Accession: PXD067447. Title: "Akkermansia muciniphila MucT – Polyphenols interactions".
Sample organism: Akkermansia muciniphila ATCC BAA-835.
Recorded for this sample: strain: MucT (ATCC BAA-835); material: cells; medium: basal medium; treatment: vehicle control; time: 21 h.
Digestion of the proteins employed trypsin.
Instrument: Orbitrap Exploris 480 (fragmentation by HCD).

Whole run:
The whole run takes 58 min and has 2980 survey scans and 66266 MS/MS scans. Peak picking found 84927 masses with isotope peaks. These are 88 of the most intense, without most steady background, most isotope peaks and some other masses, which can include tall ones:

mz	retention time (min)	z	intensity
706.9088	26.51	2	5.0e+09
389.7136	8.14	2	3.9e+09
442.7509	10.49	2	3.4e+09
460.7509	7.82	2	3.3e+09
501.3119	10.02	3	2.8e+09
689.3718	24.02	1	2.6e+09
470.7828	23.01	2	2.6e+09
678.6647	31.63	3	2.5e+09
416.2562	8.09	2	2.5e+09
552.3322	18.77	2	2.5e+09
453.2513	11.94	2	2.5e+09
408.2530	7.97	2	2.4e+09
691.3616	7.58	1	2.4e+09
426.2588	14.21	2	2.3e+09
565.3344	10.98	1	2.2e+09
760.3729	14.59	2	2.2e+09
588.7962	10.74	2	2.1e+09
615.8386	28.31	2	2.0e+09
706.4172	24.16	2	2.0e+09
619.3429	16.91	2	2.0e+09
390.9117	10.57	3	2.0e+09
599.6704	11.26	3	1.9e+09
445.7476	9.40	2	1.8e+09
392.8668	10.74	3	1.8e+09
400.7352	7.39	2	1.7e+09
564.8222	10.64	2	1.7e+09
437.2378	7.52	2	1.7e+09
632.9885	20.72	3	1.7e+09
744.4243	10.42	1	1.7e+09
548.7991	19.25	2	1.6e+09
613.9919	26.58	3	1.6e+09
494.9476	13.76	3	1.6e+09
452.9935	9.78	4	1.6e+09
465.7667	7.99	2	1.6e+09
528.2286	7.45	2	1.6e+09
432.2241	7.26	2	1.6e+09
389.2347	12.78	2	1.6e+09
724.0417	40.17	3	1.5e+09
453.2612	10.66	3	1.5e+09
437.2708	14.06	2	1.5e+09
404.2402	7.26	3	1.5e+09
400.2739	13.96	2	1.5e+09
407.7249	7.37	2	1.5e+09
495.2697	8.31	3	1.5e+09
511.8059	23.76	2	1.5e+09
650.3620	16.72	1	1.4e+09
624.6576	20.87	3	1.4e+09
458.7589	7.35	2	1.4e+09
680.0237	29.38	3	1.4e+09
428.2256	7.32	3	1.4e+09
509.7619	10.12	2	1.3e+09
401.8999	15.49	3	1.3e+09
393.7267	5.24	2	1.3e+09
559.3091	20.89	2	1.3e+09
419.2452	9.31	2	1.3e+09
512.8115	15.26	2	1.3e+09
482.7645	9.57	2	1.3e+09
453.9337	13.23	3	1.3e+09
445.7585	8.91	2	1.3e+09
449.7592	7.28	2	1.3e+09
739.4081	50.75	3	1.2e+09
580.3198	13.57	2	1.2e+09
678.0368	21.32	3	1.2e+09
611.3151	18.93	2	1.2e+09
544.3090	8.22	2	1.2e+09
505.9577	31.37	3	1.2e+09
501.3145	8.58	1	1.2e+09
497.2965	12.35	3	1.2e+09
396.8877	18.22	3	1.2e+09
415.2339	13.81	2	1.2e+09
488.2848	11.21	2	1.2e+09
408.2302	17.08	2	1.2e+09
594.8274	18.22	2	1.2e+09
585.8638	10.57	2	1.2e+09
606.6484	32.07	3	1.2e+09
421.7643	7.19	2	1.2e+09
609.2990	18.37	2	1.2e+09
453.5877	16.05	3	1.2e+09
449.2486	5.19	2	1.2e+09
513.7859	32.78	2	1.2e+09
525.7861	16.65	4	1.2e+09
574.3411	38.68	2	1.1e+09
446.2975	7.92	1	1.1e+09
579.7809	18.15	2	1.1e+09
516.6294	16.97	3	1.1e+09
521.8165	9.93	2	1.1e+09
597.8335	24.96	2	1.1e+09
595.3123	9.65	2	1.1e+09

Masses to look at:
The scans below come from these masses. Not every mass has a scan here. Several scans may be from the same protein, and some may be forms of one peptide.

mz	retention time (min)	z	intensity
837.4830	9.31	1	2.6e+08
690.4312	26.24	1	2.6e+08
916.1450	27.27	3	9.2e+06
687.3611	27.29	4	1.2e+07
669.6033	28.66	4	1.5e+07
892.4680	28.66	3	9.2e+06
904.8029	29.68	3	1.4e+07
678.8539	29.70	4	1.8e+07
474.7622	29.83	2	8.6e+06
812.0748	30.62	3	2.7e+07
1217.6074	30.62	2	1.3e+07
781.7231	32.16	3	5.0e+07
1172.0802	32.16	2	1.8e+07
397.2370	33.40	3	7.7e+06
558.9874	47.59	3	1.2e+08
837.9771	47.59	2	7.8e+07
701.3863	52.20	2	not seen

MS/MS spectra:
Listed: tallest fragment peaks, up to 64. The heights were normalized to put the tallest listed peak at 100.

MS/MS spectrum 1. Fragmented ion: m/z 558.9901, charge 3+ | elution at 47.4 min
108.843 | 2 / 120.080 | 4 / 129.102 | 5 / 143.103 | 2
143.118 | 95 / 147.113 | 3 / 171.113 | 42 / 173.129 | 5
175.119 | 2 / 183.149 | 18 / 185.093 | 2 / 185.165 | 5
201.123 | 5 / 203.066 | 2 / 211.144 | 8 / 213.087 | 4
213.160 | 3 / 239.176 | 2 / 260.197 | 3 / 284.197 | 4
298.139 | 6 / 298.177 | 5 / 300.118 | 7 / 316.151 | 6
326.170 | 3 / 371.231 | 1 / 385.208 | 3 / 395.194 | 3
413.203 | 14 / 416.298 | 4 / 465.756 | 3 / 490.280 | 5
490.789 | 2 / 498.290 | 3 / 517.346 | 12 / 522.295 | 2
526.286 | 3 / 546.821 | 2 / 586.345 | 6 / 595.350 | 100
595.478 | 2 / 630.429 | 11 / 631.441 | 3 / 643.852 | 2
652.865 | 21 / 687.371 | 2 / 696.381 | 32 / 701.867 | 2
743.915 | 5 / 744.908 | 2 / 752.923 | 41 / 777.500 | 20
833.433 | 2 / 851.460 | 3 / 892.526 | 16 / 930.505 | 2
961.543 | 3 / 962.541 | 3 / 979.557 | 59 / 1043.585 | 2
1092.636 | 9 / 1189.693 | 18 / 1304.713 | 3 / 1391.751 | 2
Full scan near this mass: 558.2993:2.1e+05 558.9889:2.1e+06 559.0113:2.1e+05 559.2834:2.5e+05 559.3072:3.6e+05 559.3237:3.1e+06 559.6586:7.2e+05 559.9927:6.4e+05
Leading candidate: AVLSDPISDFLTRLK
Reliability: very likely
Peak identities: F immonium at 120.080 | y1-H2O+ at 129.102 | a2+ at 143.118 | y1+ at 147.113 | b2+ at 171.113 | LS-CO internal at 173.129 | PI-CO internal at 183.149 | DP-CO internal at 185.093 | VL-CO internal at 185.165 | LS internal at 201.123 | SD internal at 203.066 | PI internal at 211.144 | DP internal at 213.087 | VL internal at 213.160 | y2+ at 260.197 | b3+ at 284.197 | LSD-H2O internal at 298.139 | PIS internal at 298.177 | SDP internal at 300.118 | LSD internal at 316.151 | DPI internal at 326.170 | b4+ at 371.231 | LSDP internal at 413.203 | y3+ at 416.298 | y8++ at 490.280 | y4+ at 517.346 | y9++ at 546.821 | y10-H2O++ at 586.345 | y10++ at 595.350 | y5+ at 630.429 | y11++ at 652.865 | y12-H2O++ at 687.371 | y13-H2O++ at 743.915 | y13++ at 752.923 | y6+ at 777.500 | y7+ at 892.526 | y8-H2O+ at 961.543 | y8-H2O+ 13C at 962.541 | y8+ at 979.557 | y9+ at 1092.636 | y10+ at 1189.693 | y11+ at 1304.713 | y12+ at 1391.751

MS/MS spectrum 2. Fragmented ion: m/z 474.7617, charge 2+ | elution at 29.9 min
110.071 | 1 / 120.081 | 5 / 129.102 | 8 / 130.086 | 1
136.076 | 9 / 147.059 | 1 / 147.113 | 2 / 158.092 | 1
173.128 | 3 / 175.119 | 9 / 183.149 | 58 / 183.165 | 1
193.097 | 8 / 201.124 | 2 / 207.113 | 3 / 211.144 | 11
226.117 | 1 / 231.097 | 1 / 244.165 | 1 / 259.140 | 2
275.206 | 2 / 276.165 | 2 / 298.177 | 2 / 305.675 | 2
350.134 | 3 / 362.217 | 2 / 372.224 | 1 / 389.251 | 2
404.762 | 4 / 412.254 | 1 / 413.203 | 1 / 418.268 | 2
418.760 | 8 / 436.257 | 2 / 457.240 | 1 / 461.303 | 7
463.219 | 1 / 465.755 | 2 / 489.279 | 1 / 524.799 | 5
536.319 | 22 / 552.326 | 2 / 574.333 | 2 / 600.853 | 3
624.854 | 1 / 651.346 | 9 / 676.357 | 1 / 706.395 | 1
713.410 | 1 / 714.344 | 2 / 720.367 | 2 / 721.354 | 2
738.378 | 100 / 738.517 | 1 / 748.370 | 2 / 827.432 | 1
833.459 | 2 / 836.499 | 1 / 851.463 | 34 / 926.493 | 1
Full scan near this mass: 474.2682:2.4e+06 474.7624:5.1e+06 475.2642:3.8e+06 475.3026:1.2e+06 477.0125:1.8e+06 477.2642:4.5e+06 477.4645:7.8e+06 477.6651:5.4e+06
Leading candidate: PISDFLTR
Reliability: near certain
Peak identities: F immonium at 120.081 | y1-NH3+ at 158.092 | IS-CO internal at 173.128 | y1+ at 175.119 | a2+ at 183.149 | IS internal at 201.124 | b2+ at 211.144 | y2-NH3+ at 259.140 | y2+ at 276.165 | b3+ at 298.177 | SDF internal at 350.134 | y3-NH3+ at 372.224 | y3+ at 389.251 | b4+ at 413.203 | ISDF internal at 463.219 | p-H2O++ at 465.755 | y4+ at 536.319 | y5+ at 651.346 | y6-H2O+ at 720.367 | y6-NH3+ at 721.354 | y6+ at 738.378 | y7-H2O+ at 833.459 | y7+ at 851.463

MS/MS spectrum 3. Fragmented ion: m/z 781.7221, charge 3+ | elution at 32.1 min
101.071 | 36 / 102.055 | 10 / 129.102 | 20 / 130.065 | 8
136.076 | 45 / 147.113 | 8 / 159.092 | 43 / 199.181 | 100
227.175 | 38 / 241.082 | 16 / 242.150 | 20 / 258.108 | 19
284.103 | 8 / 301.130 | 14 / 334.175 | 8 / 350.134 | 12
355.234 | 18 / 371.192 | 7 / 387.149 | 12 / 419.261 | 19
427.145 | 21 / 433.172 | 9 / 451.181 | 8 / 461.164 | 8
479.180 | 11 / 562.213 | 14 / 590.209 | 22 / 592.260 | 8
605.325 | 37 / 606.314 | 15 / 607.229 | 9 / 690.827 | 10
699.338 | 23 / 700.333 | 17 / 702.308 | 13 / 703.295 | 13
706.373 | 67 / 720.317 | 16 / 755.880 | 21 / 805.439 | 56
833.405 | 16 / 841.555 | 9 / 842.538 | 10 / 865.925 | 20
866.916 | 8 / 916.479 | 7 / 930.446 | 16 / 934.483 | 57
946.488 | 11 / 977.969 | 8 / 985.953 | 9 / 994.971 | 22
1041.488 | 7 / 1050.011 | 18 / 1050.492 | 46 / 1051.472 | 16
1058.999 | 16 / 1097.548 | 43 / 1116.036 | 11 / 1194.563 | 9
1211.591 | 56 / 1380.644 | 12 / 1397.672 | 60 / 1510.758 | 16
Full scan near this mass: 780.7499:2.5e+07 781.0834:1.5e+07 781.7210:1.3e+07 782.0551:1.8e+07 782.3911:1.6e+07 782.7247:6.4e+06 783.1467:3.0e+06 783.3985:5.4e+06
Leading candidate: ILQEEGYIWNYEVTGEGSKK
Reliability: near certain
Peak identities: Q immonium at 101.071 | E immonium at 102.055 | y1-H2O+ at 129.102 | Y immonium at 136.076 | y1+ at 147.113 | W immonium at 159.092 | a2+ at 199.181 | b2+ at 227.175 | LQ internal at 242.150 | QE internal at 258.108 | WN internal at 301.130 | GYI internal at 334.175 | EGY internal at 350.134 | b3+ at 355.234 | LQE internal at 371.192 | QEE internal at 387.149 | y4+ at 419.261 | EEGY internal at 479.180 | y6+ at 605.325 | y12-NH3++ at 690.827 | y12++ at 699.338 | y7+ at 706.373 | y13++ at 755.880 | y8+ at 805.439 | b7+ at 833.405 | y15++ at 865.925 | y9-H2O+ at 916.479 | y16++ at 930.446 | y9+ at 934.483 | b8+ at 946.488 | y17-H2O++ at 985.953 | y17++ at 994.971 | y18-NH3++ at 1050.492 | y18++ at 1058.999 | y10+ at 1097.548 | y11-NH3+ at 1194.563 | y11+ at 1211.591 | y12-NH3+ at 1380.644 | y12+ at 1397.672 | y13+ at 1510.758

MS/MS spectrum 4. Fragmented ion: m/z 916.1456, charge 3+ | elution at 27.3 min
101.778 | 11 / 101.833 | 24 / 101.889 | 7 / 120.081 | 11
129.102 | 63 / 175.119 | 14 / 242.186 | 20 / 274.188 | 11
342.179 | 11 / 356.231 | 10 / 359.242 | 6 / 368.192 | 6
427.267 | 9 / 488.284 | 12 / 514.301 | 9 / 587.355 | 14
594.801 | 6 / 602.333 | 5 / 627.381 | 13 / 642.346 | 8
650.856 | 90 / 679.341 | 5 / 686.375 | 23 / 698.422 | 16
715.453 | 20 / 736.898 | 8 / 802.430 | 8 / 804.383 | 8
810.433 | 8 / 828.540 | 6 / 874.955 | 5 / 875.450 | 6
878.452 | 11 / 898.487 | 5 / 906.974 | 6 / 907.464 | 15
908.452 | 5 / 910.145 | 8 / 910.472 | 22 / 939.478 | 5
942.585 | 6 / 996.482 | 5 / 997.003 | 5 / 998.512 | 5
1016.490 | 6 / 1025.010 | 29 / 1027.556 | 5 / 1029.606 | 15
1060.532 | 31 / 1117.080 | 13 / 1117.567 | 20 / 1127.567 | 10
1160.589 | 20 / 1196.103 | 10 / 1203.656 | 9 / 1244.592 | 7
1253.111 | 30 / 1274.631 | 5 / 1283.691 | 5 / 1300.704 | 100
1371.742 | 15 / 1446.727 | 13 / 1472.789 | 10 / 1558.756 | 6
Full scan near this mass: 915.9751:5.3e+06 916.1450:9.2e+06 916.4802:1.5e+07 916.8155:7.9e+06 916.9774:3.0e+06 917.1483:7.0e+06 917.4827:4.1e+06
Leading candidate: LKNASLAGNEEFTAPC[Propionamide]SNIKVEIAR
Reliability: very likely
Peak identities: F immonium at 120.081 | y1+ at 175.119 | b2+ at 242.186 | b3+ at 356.231 | y3+ at 359.242 | b4+ at 427.267 | y4+ at 488.284 | b5+ at 514.301 | y5+ at 587.355 | y10++ at 602.333 | b6+ at 627.381 | y11-NH3++ at 642.346 | y11++ at 650.856 | b13-H2O++ at 679.341 | y12++ at 686.375 | b7+ at 698.422 | y6+ at 715.453 | y13++ at 736.898 | y14++ at 810.433 | y7+ at 828.540 | y15++ at 874.955 | y15++ 13C at 875.450 | y24+++ at 878.452 | p-H2O+++ at 910.145 | p-NH3+++ at 910.472 | y16++ at 939.478 | y8+ at 942.585 | b19++ at 1016.490 | y18++ at 1025.010 | y9+ at 1029.606 | y19++ at 1060.532 | y20++ at 1117.080 | b11+ at 1127.567 | y21++ at 1160.589 | y22++ at 1196.103 | y10+ at 1203.656 | y23++ at 1253.111 | b12+ at 1274.631 | y11-NH3+ at 1283.691 | y11+ at 1300.704 | y12+ at 1371.742 | b14+ at 1446.727 | y13+ at 1472.789

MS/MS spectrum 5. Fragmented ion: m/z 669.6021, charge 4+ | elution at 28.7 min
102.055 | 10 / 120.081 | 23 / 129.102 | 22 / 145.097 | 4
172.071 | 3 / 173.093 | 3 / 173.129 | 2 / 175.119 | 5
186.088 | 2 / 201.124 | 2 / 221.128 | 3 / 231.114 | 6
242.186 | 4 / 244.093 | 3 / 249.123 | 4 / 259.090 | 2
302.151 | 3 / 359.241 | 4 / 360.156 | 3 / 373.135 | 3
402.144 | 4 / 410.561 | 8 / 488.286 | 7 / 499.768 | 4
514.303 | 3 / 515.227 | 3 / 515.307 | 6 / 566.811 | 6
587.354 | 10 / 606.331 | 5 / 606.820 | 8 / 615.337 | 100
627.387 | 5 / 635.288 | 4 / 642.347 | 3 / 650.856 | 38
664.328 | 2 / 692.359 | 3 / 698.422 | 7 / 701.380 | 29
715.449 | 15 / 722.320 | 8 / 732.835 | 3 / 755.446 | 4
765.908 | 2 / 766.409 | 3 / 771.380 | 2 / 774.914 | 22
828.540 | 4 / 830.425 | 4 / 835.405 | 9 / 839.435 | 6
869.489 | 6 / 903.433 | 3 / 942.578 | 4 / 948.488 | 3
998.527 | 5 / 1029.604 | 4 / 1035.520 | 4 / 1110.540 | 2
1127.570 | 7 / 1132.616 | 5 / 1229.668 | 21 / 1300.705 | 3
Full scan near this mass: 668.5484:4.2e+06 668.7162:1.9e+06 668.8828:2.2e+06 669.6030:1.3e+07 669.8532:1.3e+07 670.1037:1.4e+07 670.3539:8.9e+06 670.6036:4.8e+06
Against scan 4, this peptide measures about 71.04 Da lighter. Recurring here: that scan's b11+, y1+, y3+, y4+, y5+, y6+, y8+ and y9+. Shifted by that mass, divided by the ion's charge: that scan's y10+ to 1132.616, y10++ to 566.811, y11+ to 1229.668, y11++ to 615.337, y12+ to 1300.705.
Leading candidate: LKNASLAGNEEFTAPCSNIKVEIAR
Reliability: near certain
Peak identities: E immonium at 102.055 | F immonium at 120.081 | TA-CO internal at 145.097 | GN internal at 172.071 | TA internal at 173.093 | SL-CO internal at 173.129 | y1+ at 175.119 | NA internal at 186.088 | SL internal at 201.124 | FT-CO internal at 221.128 | FT-H2O internal at 231.114 | b2+ at 242.186 | NE internal at 244.093 | FT internal at 249.123 | y3+ at 359.241 | NEE internal at 373.135 | PCSN internal at 402.144 | y11+++ at 410.561 | y4+ at 488.286 | b10++ at 499.768 | b5+ at 514.303 | PCSNI internal at 515.227 | y9++ at 515.307 | y10++ at 566.811 | y5+ at 587.354 | y11-H2O++ at 606.331 | y11-NH3++ at 606.820 | y11++ at 615.337 | b6+ at 627.387 | y12-NH3++ at 642.347 | y12++ at 650.856 | b7+ at 698.422 | y13++ at 701.380 | y6+ at 715.449 | b8+ at 755.446 | y14-H2O++ at 765.908 | y14-H2O++ 13C at 766.409 | y14++ at 774.914 | y15-H2O++ at 830.425 | y15++ at 839.435 | b9+ at 869.489 | y8+ at 942.578 | b10+ at 998.527 | y9+ at 1029.604 | b11-NH3+ at 1110.540 | b11+ at 1127.570 | y10+ at 1132.616 | y11+ at 1229.668 | y12+ at 1300.705
Probably co-isolated: SSESLLSPEMMK [z=2] - y5+ at 635.288 | y6+ at 722.320 | y7+ at 835.405 | y8+ at 948.488 | y9+ at 1035.520

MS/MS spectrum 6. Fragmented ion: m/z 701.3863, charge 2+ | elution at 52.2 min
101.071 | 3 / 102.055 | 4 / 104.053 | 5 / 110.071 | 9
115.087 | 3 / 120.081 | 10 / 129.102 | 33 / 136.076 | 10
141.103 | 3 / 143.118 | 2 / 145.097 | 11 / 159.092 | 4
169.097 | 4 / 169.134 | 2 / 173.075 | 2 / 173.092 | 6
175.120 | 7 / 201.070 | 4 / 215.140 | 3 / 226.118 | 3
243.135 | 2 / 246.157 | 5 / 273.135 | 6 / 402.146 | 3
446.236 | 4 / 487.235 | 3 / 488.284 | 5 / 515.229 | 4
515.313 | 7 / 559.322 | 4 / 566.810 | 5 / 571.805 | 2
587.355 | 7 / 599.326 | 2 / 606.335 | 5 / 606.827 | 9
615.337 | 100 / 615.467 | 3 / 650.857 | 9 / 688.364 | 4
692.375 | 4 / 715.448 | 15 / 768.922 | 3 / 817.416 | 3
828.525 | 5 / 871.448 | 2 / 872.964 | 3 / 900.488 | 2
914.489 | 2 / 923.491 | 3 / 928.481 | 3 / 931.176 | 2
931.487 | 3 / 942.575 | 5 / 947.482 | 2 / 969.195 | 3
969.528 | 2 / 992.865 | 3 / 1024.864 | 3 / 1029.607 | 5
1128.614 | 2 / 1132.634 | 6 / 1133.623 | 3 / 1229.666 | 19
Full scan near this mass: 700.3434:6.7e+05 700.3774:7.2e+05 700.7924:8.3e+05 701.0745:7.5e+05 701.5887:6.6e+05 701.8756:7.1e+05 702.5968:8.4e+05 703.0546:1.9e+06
Against scan 5, the neutral mass is about 1273.62 Da lighter. Recurring here: scan 5's y6+, y8+, y9+, y9++, y10++, y11+, y11++ and y12++.
Leading candidate: TAPCSNIKVEIAR
Reliability: very likely
Peak identities: E immonium at 102.055 | AP-CO internal at 141.103 | a2+ at 145.097 | AP internal at 169.097 | PC-CO internal at 173.075 | b2+ at 173.092 | y1+ at 175.120 | PC internal at 201.070 | EI-CO internal at 215.140 | EI internal at 243.135 | y2+ at 246.157 | PCSN internal at 402.146 | y4+ at 488.284 | PCSNI internal at 515.229 | y9++ at 515.313 | y10++ at 566.810 | y5+ at 587.355 | y11-H2O++ at 606.335 | y11-NH3++ at 606.827 | y11++ at 615.337 | y12++ at 650.857 | p-H2O++ at 692.375 | y6+ at 715.448 | y7+ at 828.525 | b9+ at 914.489 | y8+ at 942.575 | y9+ at 1029.607 | y11+ at 1229.666

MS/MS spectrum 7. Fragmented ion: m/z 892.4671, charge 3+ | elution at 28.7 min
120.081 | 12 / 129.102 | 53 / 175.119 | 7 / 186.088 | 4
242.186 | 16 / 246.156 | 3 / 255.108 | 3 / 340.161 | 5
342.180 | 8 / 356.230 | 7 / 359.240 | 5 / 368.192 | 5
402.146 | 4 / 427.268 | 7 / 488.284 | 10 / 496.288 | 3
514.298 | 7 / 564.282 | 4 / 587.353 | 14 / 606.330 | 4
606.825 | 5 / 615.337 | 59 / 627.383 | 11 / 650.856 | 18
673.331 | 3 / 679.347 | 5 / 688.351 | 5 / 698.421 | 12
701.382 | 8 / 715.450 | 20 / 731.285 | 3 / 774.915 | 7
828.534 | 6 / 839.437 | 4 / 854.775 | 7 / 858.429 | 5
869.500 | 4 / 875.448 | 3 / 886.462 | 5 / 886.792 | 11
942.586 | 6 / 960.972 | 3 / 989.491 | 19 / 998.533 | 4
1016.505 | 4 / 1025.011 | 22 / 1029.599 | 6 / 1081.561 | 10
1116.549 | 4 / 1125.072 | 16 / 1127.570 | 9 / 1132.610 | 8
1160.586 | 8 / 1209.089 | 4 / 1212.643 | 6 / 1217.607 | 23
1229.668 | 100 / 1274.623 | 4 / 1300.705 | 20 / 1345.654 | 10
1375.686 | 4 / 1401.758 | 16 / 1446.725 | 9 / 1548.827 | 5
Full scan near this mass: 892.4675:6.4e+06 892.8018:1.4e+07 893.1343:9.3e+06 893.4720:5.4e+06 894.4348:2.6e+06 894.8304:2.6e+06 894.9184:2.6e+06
The same neutral mass as scan 5, in a different charge state and at about the same time. The peaks in common include that scan's y10+, y11+, y11++, y12+, y12++, y13++, y14++ and y15++.
Leading candidate: LKNASLAGNEEFTAPCSNIKVEIAR
Reliability: near certain
Peak identities: F immonium at 120.081 | y1+ at 175.119 | NA internal at 186.088 | b2+ at 242.186 | y2+ at 246.156 | b3+ at 356.230 | y3+ at 359.240 | PCSN internal at 402.146 | b4+ at 427.268 | y4+ at 488.284 | b5-H2O+ at 496.288 | b5+ at 514.298 | b11++ at 564.282 | y5+ at 587.353 | y11-H2O++ at 606.330 | y11-NH3++ at 606.825 | y11++ at 615.337 | b6+ at 627.383 | y12++ at 650.856 | b13-H2O++ at 679.347 | b13++ at 688.351 | b7+ at 698.421 | y13++ at 701.382 | y6+ at 715.450 | y14++ at 774.915 | y7+ at 828.534 | y15++ at 839.437 | y24+++ at 854.775 | p-H2O+++ at 886.462 | p-NH3+++ at 886.792 | y8+ at 942.586 | y17++ at 960.972 | y18++ at 989.491 | b10+ at 998.533 | y19-NH3++ at 1016.505 | y19++ at 1025.011 | y9+ at 1029.599 | y20++ at 1081.561 | y21-NH3++ at 1116.549 | y21++ at 1125.072 | b11+ at 1127.570 | y10+ at 1132.610 | y22++ at 1160.586 | y23-NH3++ at 1209.089 | y11-NH3+ at 1212.643 | y23++ at 1217.607 | y11+ at 1229.668 | y12+ at 1300.705 | b13+ at 1375.686 | y13+ at 1401.758 | b14+ at 1446.725 | y14+ at 1548.827

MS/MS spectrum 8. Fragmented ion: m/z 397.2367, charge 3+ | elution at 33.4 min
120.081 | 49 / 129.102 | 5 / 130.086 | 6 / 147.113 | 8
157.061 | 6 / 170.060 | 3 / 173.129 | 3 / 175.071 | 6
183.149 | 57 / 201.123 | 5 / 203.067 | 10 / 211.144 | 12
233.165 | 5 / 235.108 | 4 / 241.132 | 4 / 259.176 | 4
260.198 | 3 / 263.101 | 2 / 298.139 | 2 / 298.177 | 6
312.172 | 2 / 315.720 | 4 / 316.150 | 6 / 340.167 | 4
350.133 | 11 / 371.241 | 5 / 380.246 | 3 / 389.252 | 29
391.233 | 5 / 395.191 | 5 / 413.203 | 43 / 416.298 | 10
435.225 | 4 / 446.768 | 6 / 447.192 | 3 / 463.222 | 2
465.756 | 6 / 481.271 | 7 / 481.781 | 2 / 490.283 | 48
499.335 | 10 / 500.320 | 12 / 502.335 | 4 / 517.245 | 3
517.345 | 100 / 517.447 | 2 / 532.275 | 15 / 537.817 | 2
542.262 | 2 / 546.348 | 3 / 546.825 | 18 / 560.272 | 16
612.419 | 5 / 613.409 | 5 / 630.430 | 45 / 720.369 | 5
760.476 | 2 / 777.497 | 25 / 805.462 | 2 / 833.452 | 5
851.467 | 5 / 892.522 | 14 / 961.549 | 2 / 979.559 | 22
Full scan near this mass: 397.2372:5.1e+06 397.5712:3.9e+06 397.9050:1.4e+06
Against scan 2, this peptide measures about 241.18 Da heavier. Recurring here: scan 2's b2+, b3+ and b4+. Shifted by that mass: that scan's y1+ to 416.298 (y3+ here), y2+ to 517.345 (y4+ here), y3+ to 630.430 (y5+ here), y4+ to 777.497 (y6+ here), y5+ to 892.522 (y7+ here).
Leading candidate: PISDFLTRLK
Reliability: near certain
Peak identities: F immonium at 120.081 | y1-H2O+ at 129.102 | y1-NH3+ at 130.086 | y1+ at 147.113 | IS-CO internal at 173.129 | SD-CO internal at 175.071 | a2+ at 183.149 | IS internal at 201.123 | SD internal at 203.067 | b2+ at 211.144 | DF-CO internal at 235.108 | y4++ at 259.176 | y2+ at 260.198 | DF internal at 263.101 | ISD-H2O internal at 298.139 | b3+ at 298.177 | y5++ at 315.720 | ISD internal at 316.150 | SDF internal at 350.133 | LTR internal at 371.241 | y6-H2O++ at 380.246 | y6++ at 389.252 | p-H2O+++ at 391.233 | b4-H2O+ at 395.191 | b4+ at 413.203 | y3+ at 416.298 | y7++ at 446.768 | ISDF internal at 463.222 | b8++ at 465.756 | y8++ at 490.283 | y4-H2O+ at 499.335 | y4-NH3+ at 500.320 | y4+ at 517.345 | a5+ at 532.275 | y9-H2O++ at 537.817 | b5-H2O+ at 542.262 | y9++ at 546.825 | b5+ at 560.272 | y5-H2O+ at 612.419 | y5-NH3+ at 613.409 | y5+ at 630.430 | y6-NH3+ at 760.476 | y6+ at 777.497 | y7+ at 892.522 | y8-H2O+ at 961.549 | y8+ at 979.559

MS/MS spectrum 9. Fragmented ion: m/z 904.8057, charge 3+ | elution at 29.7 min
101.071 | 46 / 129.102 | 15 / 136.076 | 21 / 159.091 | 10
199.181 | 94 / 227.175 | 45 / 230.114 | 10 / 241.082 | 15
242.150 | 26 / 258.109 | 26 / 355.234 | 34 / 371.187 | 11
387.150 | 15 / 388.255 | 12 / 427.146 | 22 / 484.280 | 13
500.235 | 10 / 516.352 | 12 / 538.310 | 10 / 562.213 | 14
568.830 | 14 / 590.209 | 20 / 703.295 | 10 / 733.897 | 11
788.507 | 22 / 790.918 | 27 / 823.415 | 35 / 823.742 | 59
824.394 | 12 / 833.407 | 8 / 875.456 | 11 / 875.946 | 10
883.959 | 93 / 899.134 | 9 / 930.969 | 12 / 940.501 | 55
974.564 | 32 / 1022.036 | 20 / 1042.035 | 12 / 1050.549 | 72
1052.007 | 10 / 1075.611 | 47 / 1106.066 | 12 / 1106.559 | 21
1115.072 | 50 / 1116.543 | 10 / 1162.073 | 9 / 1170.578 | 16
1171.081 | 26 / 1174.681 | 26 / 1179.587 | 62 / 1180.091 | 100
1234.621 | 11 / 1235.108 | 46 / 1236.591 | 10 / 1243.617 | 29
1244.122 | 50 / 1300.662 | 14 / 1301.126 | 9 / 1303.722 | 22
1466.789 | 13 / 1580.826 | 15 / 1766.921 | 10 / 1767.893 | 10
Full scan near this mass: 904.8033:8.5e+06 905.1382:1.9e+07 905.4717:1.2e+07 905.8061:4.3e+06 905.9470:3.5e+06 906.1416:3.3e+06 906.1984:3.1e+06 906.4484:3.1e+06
Relative to scan 3, the neutral mass is about 369.25 Da heavier. The peaks in common include scan 3's b2+, b3+ and b7+. Shifted by that mass: scan 3's y1+ to 516.352 (y4+ here), y4+ to 788.507 (y7+ here), y6+ to 974.564 (y9+ here), y7+ to 1075.611 (y10+ here), y8+ to 1174.681 (y11+ here).
Leading candidate: ILQEEGYIWNYEVTGEGSKKQIK
Reliability: near certain
Peak identities: Q immonium at 101.071 | y1-H2O+ at 129.102 | Y immonium at 136.076 | W immonium at 159.091 | a2+ at 199.181 | b2+ at 227.175 | QE-CO internal at 230.114 | LQ internal at 242.150 | QE internal at 258.109 | b3+ at 355.234 | QEE internal at 387.150 | y3+ at 388.255 | b4+ at 484.280 | LQEE internal at 500.235 | y4+ at 516.352 | y10++ at 538.310 | y13++ at 733.897 | y7+ at 788.507 | y14++ at 790.918 | b7+ at 833.407 | y15++ at 883.959 | p-NH3+++ at 899.134 | y16++ at 940.501 | y9+ at 974.564 | y17++ at 1022.036 | y18-NH3++ at 1042.035 | y18++ at 1050.549 | y10+ at 1075.611 | y19-H2O++ at 1106.066 | y19-NH3++ at 1106.559 | y19++ at 1115.072 | y20-H2O++ at 1170.578 | y20-NH3++ at 1171.081 | y11+ at 1174.681 | y20++ at 1179.587 | y20++ 13C at 1180.091 | y21-H2O++ at 1234.621 | y21-NH3++ at 1235.108 | y21++ at 1243.617 | y21++ 13C at 1244.122 | y12+ at 1303.722 | y13+ at 1466.789 | y14+ at 1580.826 | y15+ at 1766.921

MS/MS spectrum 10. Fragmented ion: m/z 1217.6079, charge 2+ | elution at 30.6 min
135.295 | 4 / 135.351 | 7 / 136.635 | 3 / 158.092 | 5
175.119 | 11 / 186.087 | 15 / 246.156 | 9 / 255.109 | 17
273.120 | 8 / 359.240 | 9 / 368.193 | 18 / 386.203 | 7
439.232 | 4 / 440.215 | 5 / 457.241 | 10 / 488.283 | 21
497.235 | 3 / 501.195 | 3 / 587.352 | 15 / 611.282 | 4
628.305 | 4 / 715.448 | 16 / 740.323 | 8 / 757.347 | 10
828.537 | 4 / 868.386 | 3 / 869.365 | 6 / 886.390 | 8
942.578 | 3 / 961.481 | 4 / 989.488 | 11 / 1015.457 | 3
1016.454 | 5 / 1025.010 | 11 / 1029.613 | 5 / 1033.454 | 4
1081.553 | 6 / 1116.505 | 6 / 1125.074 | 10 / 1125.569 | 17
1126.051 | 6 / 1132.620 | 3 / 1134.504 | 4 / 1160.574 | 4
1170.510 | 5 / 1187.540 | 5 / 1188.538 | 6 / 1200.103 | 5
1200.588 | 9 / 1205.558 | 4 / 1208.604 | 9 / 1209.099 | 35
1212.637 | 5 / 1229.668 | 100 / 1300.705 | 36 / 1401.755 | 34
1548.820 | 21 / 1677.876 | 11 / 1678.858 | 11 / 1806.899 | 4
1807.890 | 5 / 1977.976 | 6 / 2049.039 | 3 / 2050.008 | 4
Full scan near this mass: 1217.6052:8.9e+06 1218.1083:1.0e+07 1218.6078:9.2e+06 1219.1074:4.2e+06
Compared with scan 5, the neutral mass is about 241.18 Da lighter. The peaks in common include that scan's y4+, y5+, y6+, y8+, y9+, y10+, y11+ and y12+. Shifted by that mass: that scan's b5+ to 273.120 (b3+ here), b6+ to 386.203 (b4+ here), b7+ to 457.241 (b5+ here), b9+ to 628.305 (b7+ here), b10+ to 757.347 (b8+ here).
Leading candidate: NASLAGNEEFTAPCSNIKVEIAR
Reliability: near certain
Peak identities: a2+ at 158.092 | y1+ at 175.119 | b2+ at 186.087 | y2+ at 246.156 | b3-H2O+ at 255.109 | b3+ at 273.120 | y3+ at 359.240 | b4-H2O+ at 368.193 | b4+ at 386.203 | b5-H2O+ at 439.232 | b5-NH3+ at 440.215 | b5+ at 457.241 | y4+ at 488.283 | b6-NH3+ at 497.235 | y5+ at 587.352 | b7-NH3+ at 611.282 | b7+ at 628.305 | y6+ at 715.448 | b8-NH3+ at 740.323 | b8+ at 757.347 | y7+ at 828.537 | b9-H2O+ at 868.386 | b9-NH3+ at 869.365 | b9+ at 886.390 | y8+ at 942.578 | y18++ at 989.488 | b10-H2O+ at 1015.457 | y19++ at 1025.010 | y9+ at 1029.613 | b10+ at 1033.454 | y20++ at 1081.553 | b11-H2O+ at 1116.505 | y21++ at 1125.074 | y21++ 13C at 1125.569 | y10+ at 1132.620 | b11+ at 1134.504 | y22++ at 1160.574 | b12-H2O+ at 1187.540 | b12-H2O+ 13C at 1188.538 | b12+ at 1205.558 | p-H2O++ at 1208.604 | p-NH3++ at 1209.099 | y11-NH3+ at 1212.637 | y11+ at 1229.668 | y12+ at 1300.705 | y13+ at 1401.755 | y14+ at 1548.820 | y15+ at 1677.876 | y16+ at 1806.899 | y16+ 13C at 1807.890 | y18+ at 1977.976

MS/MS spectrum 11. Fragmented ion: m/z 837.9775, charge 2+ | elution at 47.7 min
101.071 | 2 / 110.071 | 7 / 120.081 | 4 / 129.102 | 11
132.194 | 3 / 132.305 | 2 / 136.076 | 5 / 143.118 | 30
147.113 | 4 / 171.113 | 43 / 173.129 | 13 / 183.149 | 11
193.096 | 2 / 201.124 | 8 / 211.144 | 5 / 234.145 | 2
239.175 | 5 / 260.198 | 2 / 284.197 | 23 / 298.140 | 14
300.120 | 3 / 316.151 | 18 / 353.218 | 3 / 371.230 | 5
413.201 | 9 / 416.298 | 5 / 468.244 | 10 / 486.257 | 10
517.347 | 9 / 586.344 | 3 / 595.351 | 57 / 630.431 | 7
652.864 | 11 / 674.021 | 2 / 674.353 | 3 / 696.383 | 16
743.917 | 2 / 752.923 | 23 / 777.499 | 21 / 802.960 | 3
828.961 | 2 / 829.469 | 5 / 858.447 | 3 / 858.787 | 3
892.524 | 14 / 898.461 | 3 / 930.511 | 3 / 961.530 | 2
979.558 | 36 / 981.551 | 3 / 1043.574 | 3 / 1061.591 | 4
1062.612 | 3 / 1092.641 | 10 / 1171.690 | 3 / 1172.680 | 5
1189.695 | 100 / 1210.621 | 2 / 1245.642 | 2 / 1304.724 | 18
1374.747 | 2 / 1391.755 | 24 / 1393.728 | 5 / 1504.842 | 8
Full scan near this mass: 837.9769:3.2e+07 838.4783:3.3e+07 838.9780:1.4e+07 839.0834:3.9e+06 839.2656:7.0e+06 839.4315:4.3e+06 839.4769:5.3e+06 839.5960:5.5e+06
Same neutral mass as scan 1, in a different charge state and at about the same time. Recurring here: scan 1's y8+, y9+, y10+, y10++, y11+, y11++, y12+ and y13++.
Leading candidate: AVLSDPISDFLTRLK
Reliability: near certain
Peak identities: F immonium at 120.081 | y1-H2O+ at 129.102 | a2+ at 143.118 | y1+ at 147.113 | b2+ at 171.113 | LS-CO internal at 173.129 | PI-CO internal at 183.149 | LS internal at 201.124 | PI internal at 211.144 | y2+ at 260.198 | b3+ at 284.197 | LSD-H2O internal at 298.140 | SDP internal at 300.120 | LSD internal at 316.151 | b4-H2O+ at 353.218 | b4+ at 371.230 | LSDP internal at 413.201 | y3+ at 416.298 | b5-H2O+ at 468.244 | b5+ at 486.257 | y4+ at 517.347 | y10-H2O++ at 586.344 | y10++ at 595.351 | y5+ at 630.431 | y11++ at 652.864 | y13-H2O++ at 743.917 | y13++ at 752.923 | y6+ at 777.499 | p-NH3++ at 829.469 | y7+ at 892.524 | b9+ at 898.461 | y8+ at 979.558 | y9+ at 1092.641 | y10-H2O+ at 1171.690 | y10+ at 1189.695 | y11+ at 1304.724 | y12+ at 1391.755 | y13+ at 1504.842

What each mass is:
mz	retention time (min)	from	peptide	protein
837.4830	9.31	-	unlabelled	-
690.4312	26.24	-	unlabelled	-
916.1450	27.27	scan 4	LKNASLAGNEEFTAPC[Propionamide]SNIKVEIAR	rpsH
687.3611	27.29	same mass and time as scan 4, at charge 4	LKNASLAGNEEFTAPC[Propionamide]SNIKVEIAR	rpsH
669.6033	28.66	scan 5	LKNASLAGNEEFTAPCSNIKVEIAR	rpsH
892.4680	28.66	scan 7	LKNASLAGNEEFTAPCSNIKVEIAR	rpsH
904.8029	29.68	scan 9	ILQEEGYIWNYEVTGEGSKKQIK	rpsH
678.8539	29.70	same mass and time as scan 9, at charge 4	ILQEEGYIWNYEVTGEGSKKQIK	rpsH
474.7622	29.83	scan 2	PISDFLTR	rpsH
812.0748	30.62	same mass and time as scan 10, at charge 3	NASLAGNEEFTAPCSNIKVEIAR	rpsH
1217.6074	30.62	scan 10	NASLAGNEEFTAPCSNIKVEIAR	rpsH
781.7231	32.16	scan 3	ILQEEGYIWNYEVTGEGSKK	rpsH
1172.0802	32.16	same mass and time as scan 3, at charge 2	ILQEEGYIWNYEVTGEGSKK	rpsH
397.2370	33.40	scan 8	PISDFLTRLK	rpsH
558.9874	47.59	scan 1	AVLSDPISDFLTRLK	rpsH
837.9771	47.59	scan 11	AVLSDPISDFLTRLK	rpsH
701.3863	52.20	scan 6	TAPCSNIKVEIAR	rpsH

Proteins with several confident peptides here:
- Scans 1, 2, 3, 4, 5, 6, 7, 8, 9, 10 and 11: 8 peptides of Small ribosomal subunit protein uS8 (rpsH, B2UQM4). These scans cover residues 2-62 of its 133 residues.